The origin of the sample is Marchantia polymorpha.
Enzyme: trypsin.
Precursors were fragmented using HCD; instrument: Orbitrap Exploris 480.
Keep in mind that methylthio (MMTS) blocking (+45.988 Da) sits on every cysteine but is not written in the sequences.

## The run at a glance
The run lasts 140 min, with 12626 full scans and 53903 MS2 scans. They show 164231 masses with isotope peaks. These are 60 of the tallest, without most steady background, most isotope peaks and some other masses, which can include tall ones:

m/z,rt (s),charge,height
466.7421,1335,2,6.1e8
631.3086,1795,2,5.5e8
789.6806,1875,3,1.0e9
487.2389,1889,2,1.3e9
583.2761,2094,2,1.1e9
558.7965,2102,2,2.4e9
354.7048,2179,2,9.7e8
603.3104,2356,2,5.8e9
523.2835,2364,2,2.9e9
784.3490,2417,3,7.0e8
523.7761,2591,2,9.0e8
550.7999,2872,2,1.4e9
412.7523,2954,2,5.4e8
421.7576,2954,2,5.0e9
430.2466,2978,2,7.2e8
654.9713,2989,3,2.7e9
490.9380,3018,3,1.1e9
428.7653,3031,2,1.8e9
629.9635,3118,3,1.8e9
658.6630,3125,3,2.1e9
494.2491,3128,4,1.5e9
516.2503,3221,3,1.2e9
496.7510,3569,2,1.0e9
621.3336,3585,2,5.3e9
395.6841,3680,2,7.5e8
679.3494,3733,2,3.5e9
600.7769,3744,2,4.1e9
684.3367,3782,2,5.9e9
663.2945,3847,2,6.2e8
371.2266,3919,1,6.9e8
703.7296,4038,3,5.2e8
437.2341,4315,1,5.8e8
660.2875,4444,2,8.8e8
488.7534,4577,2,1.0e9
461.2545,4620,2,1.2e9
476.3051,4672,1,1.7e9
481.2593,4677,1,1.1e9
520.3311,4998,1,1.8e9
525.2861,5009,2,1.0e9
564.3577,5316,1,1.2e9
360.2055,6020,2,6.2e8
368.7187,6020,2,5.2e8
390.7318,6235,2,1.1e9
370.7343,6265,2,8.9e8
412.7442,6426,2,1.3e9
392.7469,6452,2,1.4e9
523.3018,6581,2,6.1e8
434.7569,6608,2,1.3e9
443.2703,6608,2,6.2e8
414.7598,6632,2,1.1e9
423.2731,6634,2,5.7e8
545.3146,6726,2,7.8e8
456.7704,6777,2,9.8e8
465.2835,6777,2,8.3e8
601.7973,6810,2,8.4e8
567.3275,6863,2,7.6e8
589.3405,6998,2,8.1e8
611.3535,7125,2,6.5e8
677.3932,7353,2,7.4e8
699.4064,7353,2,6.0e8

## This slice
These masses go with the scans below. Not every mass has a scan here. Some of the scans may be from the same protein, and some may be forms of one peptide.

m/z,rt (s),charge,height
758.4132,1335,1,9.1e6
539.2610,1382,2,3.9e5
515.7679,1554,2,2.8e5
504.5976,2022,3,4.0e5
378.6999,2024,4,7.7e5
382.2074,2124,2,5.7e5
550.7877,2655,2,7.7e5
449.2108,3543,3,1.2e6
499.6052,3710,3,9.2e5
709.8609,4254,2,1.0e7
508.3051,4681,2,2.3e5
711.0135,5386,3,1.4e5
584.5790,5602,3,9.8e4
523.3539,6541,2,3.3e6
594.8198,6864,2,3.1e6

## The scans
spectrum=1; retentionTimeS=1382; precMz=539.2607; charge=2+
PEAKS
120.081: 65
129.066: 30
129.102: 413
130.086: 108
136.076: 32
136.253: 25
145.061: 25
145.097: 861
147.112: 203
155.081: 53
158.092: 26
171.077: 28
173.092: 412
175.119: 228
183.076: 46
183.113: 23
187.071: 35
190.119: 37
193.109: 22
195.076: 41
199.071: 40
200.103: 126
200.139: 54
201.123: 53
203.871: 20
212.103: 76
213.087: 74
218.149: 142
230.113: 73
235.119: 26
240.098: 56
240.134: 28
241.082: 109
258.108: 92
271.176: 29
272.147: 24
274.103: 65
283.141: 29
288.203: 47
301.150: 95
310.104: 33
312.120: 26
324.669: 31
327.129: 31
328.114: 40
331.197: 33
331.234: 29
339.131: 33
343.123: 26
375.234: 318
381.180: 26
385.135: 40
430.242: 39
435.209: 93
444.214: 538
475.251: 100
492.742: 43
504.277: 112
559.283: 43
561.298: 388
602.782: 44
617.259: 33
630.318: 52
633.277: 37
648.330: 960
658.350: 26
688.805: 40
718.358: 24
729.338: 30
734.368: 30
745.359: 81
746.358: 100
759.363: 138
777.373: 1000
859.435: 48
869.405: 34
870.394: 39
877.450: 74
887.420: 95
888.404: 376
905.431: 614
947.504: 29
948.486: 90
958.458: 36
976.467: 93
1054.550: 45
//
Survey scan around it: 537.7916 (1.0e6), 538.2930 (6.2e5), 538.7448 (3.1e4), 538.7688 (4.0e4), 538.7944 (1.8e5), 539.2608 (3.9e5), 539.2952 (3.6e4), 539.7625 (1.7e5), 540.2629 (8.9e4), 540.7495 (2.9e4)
Ion assignments: y1 (175.119), y2 (288.203), y3 (375.234), y4 (504.277), y5 (561.298), y6 (648.330), y6(2+) (324.669), y7 (777.373), y8 (905.431), y9 (976.467), b2 (173.092), b3 (301.150), y1-17 (158.092), y2-17 (271.176), y5-18(2+) (272.147), y6-18 (630.318), y7-18 (759.363), y8-18 (887.420), y8-17 (888.404), y8-18(2+) (444.214), y9-18 (958.458), b2-18 (155.081), b3-18 (283.141), a2 (145.097), internal-SG (145.061), internal-SL-18 (183.113), internal-GE (187.071), internal-AQ (200.103), internal-SL (201.123), internal-QE-28 (230.113), internal-QE-18 (240.098), internal-QE (258.108), internal-ESG (274.103)
Sequence: TAQESGESLR (confidence 0.99)

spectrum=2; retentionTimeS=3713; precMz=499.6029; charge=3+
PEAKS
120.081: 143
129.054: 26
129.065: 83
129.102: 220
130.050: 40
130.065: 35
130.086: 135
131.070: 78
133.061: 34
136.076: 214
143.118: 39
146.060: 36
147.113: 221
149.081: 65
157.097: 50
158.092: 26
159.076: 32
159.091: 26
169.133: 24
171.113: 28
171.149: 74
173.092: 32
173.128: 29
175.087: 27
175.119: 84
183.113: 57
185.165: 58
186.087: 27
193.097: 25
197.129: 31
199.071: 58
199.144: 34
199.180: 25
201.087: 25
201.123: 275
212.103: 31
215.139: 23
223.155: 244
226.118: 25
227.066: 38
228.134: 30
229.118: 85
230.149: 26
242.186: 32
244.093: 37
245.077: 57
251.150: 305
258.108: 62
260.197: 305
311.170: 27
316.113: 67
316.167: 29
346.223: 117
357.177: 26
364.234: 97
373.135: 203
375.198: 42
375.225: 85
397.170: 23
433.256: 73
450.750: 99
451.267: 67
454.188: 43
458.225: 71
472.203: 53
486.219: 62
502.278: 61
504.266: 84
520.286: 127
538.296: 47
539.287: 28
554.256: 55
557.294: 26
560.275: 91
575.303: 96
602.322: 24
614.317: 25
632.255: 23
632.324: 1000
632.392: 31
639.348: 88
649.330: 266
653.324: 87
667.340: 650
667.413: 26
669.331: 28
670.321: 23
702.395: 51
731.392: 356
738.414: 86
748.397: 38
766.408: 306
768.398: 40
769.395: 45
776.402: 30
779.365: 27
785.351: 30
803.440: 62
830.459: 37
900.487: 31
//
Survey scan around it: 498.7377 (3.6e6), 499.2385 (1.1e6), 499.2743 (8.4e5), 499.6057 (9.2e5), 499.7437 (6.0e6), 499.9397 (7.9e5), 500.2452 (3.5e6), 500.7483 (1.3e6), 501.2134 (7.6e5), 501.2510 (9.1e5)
Ion assignments: y1 (147.113), y2 (260.197), y3 (375.225), y4 (504.266), y5 (575.303), y6 (632.324), y7 (731.392), y8 (830.459), b2 (251.150), b3 (364.234), b4 (451.267), b5 (538.296), b6 (667.340), b7 (766.408), y1-18 (129.102), y1-17 (130.086), y2-18 (242.186), y5-18 (557.294), y6-18 (614.317), b3-18 (346.223), b4-18 (433.256), b5-18 (520.286), b6-18 (649.330), b7-18 (748.397), a2 (223.155), a6 (639.348), a7 (738.414), internal-GA (129.065), internal-VG (157.097), internal-VV-28 (171.149), internal-AE-28 (173.092), internal-LS-28 (173.128), internal-LS-18 (183.113), internal-VV (199.144), internal-AE (201.087), internal-LS (201.123), internal-ED-18 (227.066), internal-VGA (228.134), internal-EV (229.118), internal-ED (245.077), internal-GAE (258.108), internal-AED (316.113), internal-VGAE (357.177), internal-GAED (373.135)
Sequence: HILSSEVVGAEDLK (confidence 0.99)

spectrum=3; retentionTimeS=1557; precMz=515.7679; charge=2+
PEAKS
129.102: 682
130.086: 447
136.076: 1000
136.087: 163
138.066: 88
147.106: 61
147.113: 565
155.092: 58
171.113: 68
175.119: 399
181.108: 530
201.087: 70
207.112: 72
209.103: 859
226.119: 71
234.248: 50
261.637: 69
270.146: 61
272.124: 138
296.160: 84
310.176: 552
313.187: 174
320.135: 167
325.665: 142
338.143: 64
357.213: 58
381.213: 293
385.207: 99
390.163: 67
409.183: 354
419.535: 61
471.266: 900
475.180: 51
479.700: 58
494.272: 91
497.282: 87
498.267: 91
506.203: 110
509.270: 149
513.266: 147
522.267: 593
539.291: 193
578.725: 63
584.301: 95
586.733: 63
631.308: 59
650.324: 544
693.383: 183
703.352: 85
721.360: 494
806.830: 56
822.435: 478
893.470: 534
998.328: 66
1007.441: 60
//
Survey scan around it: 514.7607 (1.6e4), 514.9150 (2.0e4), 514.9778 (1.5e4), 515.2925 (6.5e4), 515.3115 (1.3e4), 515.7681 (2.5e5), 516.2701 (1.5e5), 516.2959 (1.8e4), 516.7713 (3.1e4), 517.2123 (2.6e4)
Ion assignments: y1 (147.113), y2 (310.176), y3 (381.213), y4 (509.270), y7 (822.435), y8 (893.470), b2 (209.103), b3 (338.143), b4 (409.183), b5 (522.267), b5(2+) (261.637), b6 (650.324), b6(2+) (325.665), b7 (721.360), y1-18 (129.102), y1-17 (130.086), b3-18 (320.135), b7-18 (703.352), a2 (181.108), a5 (494.272), internal-AE (201.087), internal-AEA (272.124), internal-ALQ (313.187), internal-AEAL (385.207), imm. Y (136.076)
Sequence: HAEALQAYK (confidence 0.99)

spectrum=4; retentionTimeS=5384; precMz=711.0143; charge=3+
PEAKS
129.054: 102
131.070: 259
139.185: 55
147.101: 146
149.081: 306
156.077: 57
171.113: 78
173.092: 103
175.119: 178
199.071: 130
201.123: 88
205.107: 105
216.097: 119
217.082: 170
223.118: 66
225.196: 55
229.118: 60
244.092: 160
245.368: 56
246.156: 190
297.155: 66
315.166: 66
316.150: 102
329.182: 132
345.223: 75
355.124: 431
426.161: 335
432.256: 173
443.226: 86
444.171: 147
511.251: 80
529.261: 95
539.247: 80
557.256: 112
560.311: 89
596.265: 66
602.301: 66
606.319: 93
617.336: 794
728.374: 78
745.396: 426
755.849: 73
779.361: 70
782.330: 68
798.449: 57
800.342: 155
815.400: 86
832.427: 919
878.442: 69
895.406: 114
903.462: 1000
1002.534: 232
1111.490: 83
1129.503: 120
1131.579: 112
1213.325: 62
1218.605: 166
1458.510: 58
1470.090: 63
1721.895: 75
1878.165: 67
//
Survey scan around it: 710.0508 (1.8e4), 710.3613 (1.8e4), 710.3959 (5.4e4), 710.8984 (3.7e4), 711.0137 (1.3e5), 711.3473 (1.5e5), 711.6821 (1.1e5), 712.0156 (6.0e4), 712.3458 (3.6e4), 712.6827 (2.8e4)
Ion assignments: y1 (175.119), y2 (246.156), y3 (345.223), y4 (432.256), y5 (560.311), y6 (617.336), y7 (745.396), y8 (832.427), y9 (903.462), y10 (1002.534), y11 (1131.579), y12 (1218.605), b5 (444.171), b6 (557.256), b9 (800.342), b12 (1129.503), y7-17 (728.374), y8-17 (815.400), y9-18(2+) (443.226), b4-18 (355.124), b5-18 (426.161), b6-18 (539.247), b7-18 (596.265), b9-18 (782.330), b12-18 (1111.490), a2 (173.092), a6 (529.261), internal-IG (171.113), internal-SE-18 (199.071), internal-LS (201.123), internal-SQ (216.097), internal-SE (217.082), internal-EV (229.118), internal-AGD (244.092), internal-QSV-18 (297.155), internal-QSV (315.166), internal-SEV (316.150)
Sequence: EAGDAIGEGLSEVASQGQSVAR (confidence 0.99)

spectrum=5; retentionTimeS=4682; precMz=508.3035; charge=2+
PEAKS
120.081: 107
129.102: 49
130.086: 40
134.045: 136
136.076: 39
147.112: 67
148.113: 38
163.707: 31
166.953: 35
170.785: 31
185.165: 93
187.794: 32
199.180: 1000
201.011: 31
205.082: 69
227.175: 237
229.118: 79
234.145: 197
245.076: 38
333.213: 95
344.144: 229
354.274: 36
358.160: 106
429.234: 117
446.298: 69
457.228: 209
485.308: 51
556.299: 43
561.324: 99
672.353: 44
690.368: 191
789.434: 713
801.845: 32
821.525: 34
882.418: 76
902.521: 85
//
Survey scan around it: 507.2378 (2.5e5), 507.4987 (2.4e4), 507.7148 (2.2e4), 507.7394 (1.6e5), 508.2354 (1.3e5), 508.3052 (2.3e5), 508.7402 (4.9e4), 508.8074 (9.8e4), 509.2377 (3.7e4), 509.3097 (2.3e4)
Ion assignments: y1 (147.112), y2 (234.145), y3 (333.213), y4 (446.298), y5 (561.324), y6 (690.368), y7 (789.434), y8 (902.521), b2 (227.175), y1-18 (129.102), y1-17 (130.086), y6-18 (672.353), a2 (199.180), internal-VE (229.118), internal-ED (245.076), internal-VED (344.144), internal-EDL (358.160), internal-IVED (457.228)
Sequence: LIVEDLVSK (confidence 0.95)

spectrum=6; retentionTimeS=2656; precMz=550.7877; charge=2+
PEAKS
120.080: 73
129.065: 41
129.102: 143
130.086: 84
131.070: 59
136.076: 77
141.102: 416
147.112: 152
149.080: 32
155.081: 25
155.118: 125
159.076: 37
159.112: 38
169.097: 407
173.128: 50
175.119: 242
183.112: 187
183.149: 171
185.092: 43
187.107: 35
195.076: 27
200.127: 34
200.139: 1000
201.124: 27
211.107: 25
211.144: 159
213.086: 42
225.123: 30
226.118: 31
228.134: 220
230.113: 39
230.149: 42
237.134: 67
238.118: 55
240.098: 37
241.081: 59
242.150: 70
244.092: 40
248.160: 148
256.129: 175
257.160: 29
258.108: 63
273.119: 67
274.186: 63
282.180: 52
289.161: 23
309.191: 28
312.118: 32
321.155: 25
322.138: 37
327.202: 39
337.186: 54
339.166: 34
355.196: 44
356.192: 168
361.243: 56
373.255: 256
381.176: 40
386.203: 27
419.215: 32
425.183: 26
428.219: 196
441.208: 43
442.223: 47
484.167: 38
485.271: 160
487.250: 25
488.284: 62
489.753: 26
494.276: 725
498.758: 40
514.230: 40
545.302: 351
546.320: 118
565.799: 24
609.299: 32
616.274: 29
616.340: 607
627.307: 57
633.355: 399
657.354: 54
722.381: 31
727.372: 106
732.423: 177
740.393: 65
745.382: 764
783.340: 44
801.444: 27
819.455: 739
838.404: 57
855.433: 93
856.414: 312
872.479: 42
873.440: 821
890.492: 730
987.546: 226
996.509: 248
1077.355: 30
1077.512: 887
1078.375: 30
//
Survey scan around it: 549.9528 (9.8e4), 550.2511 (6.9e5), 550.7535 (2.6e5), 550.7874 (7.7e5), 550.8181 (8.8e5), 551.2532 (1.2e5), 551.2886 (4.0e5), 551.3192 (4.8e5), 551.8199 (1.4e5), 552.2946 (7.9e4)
Ion assignments: y1 (175.119), y2 (274.186), y3 (373.255), y4 (488.284), y5 (545.302), y6 (616.340), y7 (745.382), y8 (873.440), b2 (228.134), b3 (356.192), y2-17 (257.160), y7-18 (727.372), y8-18 (855.433), y8-17 (856.414), y8-18(2+) (428.219), b2-17 (211.107), b3-17 (339.166), a2 (200.139), internal-EAG-18 (240.098), internal-AGD (244.092), internal-EAG (258.108)
Sequence: NLQEAGDVVR (confidence 0.99)
Probably co-isolated: IPASVSGQITK, charge 2, m/z 550.82; its peaks: y1 (147.112), b2 (211.144), y2 (248.160), b3 (282.180), y3 (361.243), y5 (546.320), y6 (633.355), y7 (732.423), b8 (740.393), y8 (819.455), y9 (890.492), y10 (987.546)

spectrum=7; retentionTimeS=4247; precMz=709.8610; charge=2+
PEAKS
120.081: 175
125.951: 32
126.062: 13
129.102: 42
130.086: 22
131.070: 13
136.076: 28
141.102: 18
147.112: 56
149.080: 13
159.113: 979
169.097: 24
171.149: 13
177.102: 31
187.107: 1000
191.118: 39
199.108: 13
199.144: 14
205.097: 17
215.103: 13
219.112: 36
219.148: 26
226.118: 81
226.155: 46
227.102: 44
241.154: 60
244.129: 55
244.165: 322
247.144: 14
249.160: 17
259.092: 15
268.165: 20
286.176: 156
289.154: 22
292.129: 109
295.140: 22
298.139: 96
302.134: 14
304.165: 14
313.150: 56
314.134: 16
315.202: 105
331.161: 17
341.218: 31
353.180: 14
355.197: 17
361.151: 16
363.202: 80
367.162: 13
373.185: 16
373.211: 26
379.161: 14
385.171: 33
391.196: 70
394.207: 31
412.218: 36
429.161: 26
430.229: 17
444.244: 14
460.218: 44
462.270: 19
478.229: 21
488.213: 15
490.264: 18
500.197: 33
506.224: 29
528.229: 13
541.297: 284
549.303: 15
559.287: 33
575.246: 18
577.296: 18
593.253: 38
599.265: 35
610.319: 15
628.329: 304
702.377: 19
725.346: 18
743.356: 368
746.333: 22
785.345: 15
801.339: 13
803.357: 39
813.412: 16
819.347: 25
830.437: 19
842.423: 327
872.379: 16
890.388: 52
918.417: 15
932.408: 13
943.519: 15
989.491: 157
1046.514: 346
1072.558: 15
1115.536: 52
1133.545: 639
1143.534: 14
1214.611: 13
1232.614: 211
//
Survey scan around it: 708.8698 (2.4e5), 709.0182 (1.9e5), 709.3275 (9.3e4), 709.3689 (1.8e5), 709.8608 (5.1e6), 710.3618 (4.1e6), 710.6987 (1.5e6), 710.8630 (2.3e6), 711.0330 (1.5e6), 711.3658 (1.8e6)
Ion assignments: y1 (147.112), y2 (244.165), y3 (315.202), y4 (444.244), y5 (541.297), y6 (628.329), y7 (743.356), y8 (842.423), y9 (989.491), y10 (1046.514), y11 (1133.545), y12 (1232.614), b2 (187.107), b3 (286.176), b4 (373.211), b5 (430.229), b6 (577.296), y1-18 (129.102), y1-17 (130.086), y2-18 (226.155), y6-18 (610.319), y7-18 (725.346), y11-18 (1115.536), y12-18 (1214.611), b2-18 (169.097), b3-18 (268.165), b4-18 (355.197), b5-18 (412.218), b6-18 (559.287), a2 (159.113), a6 (549.303), internal-VV-28 (171.149), internal-GF-28 (177.102), internal-PE-28 (199.108), internal-VV (199.144), internal-GF (205.097), internal-VD (215.103), internal-FV-28 (219.148), internal-VSG-18 (226.118), internal-PE (227.102), internal-VSG (244.129), internal-FV (247.144), internal-SGF (292.129), internal-PEA (298.139), internal-VDS (302.134), internal-GFV (304.165), internal-SPE (314.134), internal-SPEA (385.171), internal-VSGF (391.196), internal-DSPE (429.161), imm. F (120.081)
Sequence: SVVSGFVDSPEAPK (confidence 0.99)

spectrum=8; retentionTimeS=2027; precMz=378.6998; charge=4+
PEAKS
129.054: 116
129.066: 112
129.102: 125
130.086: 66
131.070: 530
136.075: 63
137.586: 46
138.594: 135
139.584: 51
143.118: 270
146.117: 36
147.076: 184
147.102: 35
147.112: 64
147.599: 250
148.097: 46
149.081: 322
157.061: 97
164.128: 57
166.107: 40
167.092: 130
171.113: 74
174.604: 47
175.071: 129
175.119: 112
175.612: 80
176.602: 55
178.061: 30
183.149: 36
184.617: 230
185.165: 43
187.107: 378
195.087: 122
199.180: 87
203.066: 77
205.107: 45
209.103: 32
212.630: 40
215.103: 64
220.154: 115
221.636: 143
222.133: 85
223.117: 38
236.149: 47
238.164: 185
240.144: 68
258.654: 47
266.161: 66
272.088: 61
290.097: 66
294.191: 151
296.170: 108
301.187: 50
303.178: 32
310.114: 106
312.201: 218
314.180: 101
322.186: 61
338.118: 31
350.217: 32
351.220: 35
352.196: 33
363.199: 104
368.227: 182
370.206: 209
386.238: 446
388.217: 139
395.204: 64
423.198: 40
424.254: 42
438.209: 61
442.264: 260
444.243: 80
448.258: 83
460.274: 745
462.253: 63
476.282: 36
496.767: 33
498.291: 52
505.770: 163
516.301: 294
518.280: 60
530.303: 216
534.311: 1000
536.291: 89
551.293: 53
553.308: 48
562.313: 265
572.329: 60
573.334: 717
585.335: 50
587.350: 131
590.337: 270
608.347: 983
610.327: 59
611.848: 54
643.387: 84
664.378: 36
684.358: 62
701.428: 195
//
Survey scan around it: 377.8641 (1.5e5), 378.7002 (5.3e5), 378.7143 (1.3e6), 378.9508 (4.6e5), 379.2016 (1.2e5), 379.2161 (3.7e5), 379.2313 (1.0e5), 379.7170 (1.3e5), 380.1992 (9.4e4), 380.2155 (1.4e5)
Ion assignments: y1 (175.119), y3 (363.199), y4 (476.282), y5 (573.334), y6 (701.428), y6(2+) (351.220), y8(2+) (448.258), y9(2+) (505.770), y10(2+) (562.313), y11(2+) (611.848), b2 (175.071), b3 (290.097), y9-18(2+) (496.767), y10-18(2+) (553.308), b2-18 (157.061), b3-18 (272.088), a2 (147.076)
Sequence: SSDVLDGHKPITSR (confidence 0.99)

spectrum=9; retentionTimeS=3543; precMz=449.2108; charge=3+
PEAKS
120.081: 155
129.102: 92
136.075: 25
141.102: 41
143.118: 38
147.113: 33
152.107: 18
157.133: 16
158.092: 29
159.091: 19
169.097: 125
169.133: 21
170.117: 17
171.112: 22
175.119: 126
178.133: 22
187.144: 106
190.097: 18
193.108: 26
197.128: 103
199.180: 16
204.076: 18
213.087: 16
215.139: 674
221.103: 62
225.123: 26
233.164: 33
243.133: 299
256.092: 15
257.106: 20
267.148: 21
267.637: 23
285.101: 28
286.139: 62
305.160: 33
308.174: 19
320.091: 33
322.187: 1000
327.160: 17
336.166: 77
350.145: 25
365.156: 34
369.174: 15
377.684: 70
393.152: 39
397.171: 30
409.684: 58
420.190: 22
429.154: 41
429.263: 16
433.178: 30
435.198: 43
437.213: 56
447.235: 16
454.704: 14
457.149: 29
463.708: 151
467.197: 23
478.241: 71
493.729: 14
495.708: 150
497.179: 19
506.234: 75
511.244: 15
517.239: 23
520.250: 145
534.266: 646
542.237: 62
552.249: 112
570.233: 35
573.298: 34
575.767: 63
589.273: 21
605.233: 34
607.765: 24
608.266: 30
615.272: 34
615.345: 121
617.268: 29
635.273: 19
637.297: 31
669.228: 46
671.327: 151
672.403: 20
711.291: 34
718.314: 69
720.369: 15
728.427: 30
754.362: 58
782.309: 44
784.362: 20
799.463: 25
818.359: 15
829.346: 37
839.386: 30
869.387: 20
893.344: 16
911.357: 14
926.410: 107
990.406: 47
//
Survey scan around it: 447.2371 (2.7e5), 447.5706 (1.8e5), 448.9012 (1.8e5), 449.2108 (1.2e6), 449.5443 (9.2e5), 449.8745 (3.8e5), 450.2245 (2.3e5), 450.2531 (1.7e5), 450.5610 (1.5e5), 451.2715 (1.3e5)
Ion assignments: y1 (175.119), y2 (322.187), y3 (437.213), y4 (534.266), y4(2+) (267.637), y5 (671.327), y5(2+) (336.166), y6 (818.359), y6(2+) (409.684), y7(2+) (467.197), y8 (990.406), y8(2+) (495.708), y9(2+) (552.249), b2 (243.133), y1-17 (158.092), y2-17 (305.160), y3-17 (420.190), y4-17 (517.239), y5-18(2+) (327.160), y6-64 (754.362), y6-64(2+) (377.684), y7-64 (869.387), y7-64(2+) (435.198), y8-64 (926.410), y8-64(2+) (463.708), y9-64(2+) (520.250), y10-18(2+) (607.765), b2-18 (225.123), a2 (215.139), internal-LG-28 (143.118), internal-LG (171.112), internal-PD (213.087), internal-M[Oxidation]H-28 (257.106), internal-M[Oxidation]H (285.101), internal-LGD (286.139), internal-GDM[Oxidation] (320.091), internal-HPD (350.145), internal-GDM[Oxidation]H (457.149), internal-DM[Oxidation]HP (497.179), imm. F (120.081), y10-18(2+) isotope (608.266)
Sequence: LELGDM[Oxidation]HPDFR (confidence 0.99)

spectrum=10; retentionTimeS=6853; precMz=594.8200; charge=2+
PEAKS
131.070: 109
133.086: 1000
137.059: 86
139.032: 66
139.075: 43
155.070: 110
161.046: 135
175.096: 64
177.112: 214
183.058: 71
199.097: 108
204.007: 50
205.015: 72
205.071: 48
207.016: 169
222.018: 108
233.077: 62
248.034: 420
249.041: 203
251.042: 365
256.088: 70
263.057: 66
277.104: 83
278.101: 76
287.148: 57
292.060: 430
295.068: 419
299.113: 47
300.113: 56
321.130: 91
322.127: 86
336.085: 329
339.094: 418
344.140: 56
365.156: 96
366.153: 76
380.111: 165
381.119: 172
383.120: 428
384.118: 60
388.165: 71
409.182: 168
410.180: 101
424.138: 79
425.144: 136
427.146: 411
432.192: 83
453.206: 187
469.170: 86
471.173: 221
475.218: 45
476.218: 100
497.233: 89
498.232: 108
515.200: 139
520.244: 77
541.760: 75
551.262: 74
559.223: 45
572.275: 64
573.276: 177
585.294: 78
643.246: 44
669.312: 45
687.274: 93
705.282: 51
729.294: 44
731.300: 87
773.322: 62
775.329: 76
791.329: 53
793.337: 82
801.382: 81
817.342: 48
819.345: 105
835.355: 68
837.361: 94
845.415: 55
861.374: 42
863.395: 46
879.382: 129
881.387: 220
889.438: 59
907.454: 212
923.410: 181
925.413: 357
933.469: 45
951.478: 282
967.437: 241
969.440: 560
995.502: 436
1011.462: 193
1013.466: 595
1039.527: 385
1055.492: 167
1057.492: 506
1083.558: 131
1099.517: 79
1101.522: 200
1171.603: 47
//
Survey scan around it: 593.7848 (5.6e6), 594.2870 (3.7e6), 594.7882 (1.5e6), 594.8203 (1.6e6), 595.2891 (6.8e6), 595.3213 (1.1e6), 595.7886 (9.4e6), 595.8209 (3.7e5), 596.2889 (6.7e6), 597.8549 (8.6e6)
Ion assignments: none made
Sequence: no reliable match

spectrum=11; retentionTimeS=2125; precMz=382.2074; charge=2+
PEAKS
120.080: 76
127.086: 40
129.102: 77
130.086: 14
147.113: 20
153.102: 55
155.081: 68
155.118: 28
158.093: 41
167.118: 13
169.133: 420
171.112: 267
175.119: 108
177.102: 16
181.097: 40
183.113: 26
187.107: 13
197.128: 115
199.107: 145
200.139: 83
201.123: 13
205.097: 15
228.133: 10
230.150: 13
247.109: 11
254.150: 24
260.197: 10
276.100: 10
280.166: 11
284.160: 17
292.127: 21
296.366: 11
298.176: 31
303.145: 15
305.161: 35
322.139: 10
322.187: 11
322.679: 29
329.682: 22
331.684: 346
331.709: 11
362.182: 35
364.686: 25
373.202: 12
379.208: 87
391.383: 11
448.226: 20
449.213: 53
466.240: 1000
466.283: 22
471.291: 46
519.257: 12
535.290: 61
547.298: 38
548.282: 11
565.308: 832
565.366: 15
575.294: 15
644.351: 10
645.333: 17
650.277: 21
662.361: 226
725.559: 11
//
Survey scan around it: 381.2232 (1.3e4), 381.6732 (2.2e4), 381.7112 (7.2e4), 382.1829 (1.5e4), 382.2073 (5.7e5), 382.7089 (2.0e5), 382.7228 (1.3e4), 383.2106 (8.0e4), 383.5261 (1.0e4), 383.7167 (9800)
Ion assignments: y1 (175.119), y2 (322.187), y3 (379.208), y4 (466.240), y5 (565.308), y6 (662.361), y6(2+) (331.684), b2 (199.107), b3 (298.176), y1-17 (158.093), y2-17 (305.161), y3-17 (362.182), y4-18 (448.226), y4-17 (449.213), y5-18 (547.298), y5-17 (548.282), y6-18 (644.351), y6-17 (645.333), y6-18(2+) (322.679), b2-18 (181.097), b3-18 (280.166), a2 (171.112), parent-18(2+) (373.202), internal-PV-28 (169.133), internal-GF-28 (177.102), internal-VS (187.107), internal-PV (197.128), internal-GF (205.097), internal-PVS (284.160), internal-SGF (292.127), imm. F (120.080)
Sequence: TPVSGFR (confidence 0.99)

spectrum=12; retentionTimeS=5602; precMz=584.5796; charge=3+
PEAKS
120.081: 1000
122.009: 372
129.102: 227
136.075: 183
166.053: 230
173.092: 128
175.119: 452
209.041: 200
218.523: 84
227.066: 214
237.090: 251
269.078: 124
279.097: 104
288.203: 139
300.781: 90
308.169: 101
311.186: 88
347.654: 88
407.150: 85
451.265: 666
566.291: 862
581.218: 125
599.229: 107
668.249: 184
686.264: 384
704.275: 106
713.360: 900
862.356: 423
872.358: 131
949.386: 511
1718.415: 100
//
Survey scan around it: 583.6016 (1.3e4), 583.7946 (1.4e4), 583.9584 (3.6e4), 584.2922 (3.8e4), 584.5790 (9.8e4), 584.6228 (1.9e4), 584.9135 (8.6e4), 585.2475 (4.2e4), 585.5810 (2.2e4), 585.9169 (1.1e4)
Ion assignments: y1 (175.119), y2 (288.203), y3 (451.265), y4 (566.291), y5 (713.360), y6 (862.356), y7 (949.386), b6 (704.275), b2-18 (227.066), b5-18 (599.229), b6-18 (686.264), b8-18 (872.358), internal-DY (279.097), imm. F (120.081), imm. Y (136.075)
Sequence: EDEKDSVSCFDYLR (confidence 0.99)

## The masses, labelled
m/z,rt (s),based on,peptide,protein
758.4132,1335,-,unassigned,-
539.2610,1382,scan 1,TAQESGESLR,NAD(P)-binding domain-containing protein (A0A176WFE3)
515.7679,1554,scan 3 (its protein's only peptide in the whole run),HAEALQAYK,Uncharacterized protein (A0A176WP10) (rests on one peptide)
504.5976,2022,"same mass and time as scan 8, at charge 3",SSDVLDGHKPITSR,Uncharacterized protein (A0A176W2S6)
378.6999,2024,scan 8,SSDVLDGHKPITSR,Uncharacterized protein (A0A176W2S6)
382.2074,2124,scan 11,TPVSGFR,Uncharacterized protein (A0A176W2S6)
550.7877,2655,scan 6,NLQEAGDVVR,NAD(P)-binding domain-containing protein (A0A176WFE3)
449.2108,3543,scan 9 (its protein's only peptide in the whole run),LELGDM[Oxidation]HPDFR,Major facilitator superfamily (MFS) profile domain-containing protein (A0A2R6WLK7) (rests on one peptide)
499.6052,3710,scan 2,HILSSEVVGAEDLK,Uncharacterized protein (A0A176W2S6)
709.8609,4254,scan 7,SVVSGFVDSPEAPK,Uncharacterized protein (A0A176W2S6)
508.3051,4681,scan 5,LIVEDLVSK,NAD(P)-binding domain-containing protein (A0A176WFE3)
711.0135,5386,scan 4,EAGDAIGEGLSEVASQGQSVAR,NAD(P)-binding domain-containing protein (A0A176WFE3)
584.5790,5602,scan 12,EDEKDSVSCFDYLR,Uncharacterized protein (A0A176W2S6)
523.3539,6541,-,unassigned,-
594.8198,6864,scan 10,unassigned,-

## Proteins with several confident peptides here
- Scans 1, 4, 5 and 6: 4 peptides of NAD(P)-binding domain-containing protein (AXG93_685s1050, A0A176WFE3). These scans cover residues 297-306, 341-372 and 548-556 of its 749 residues.
- Scans 2, 7, 8, 11 and 12: 5 peptides of Uncharacterized protein (AXG93_441s1190, A0A176W2S6). These scans cover residues 528-534, 661-674, 1047-1060, 1190-1203 and 1560-1573 of its 1893 residues.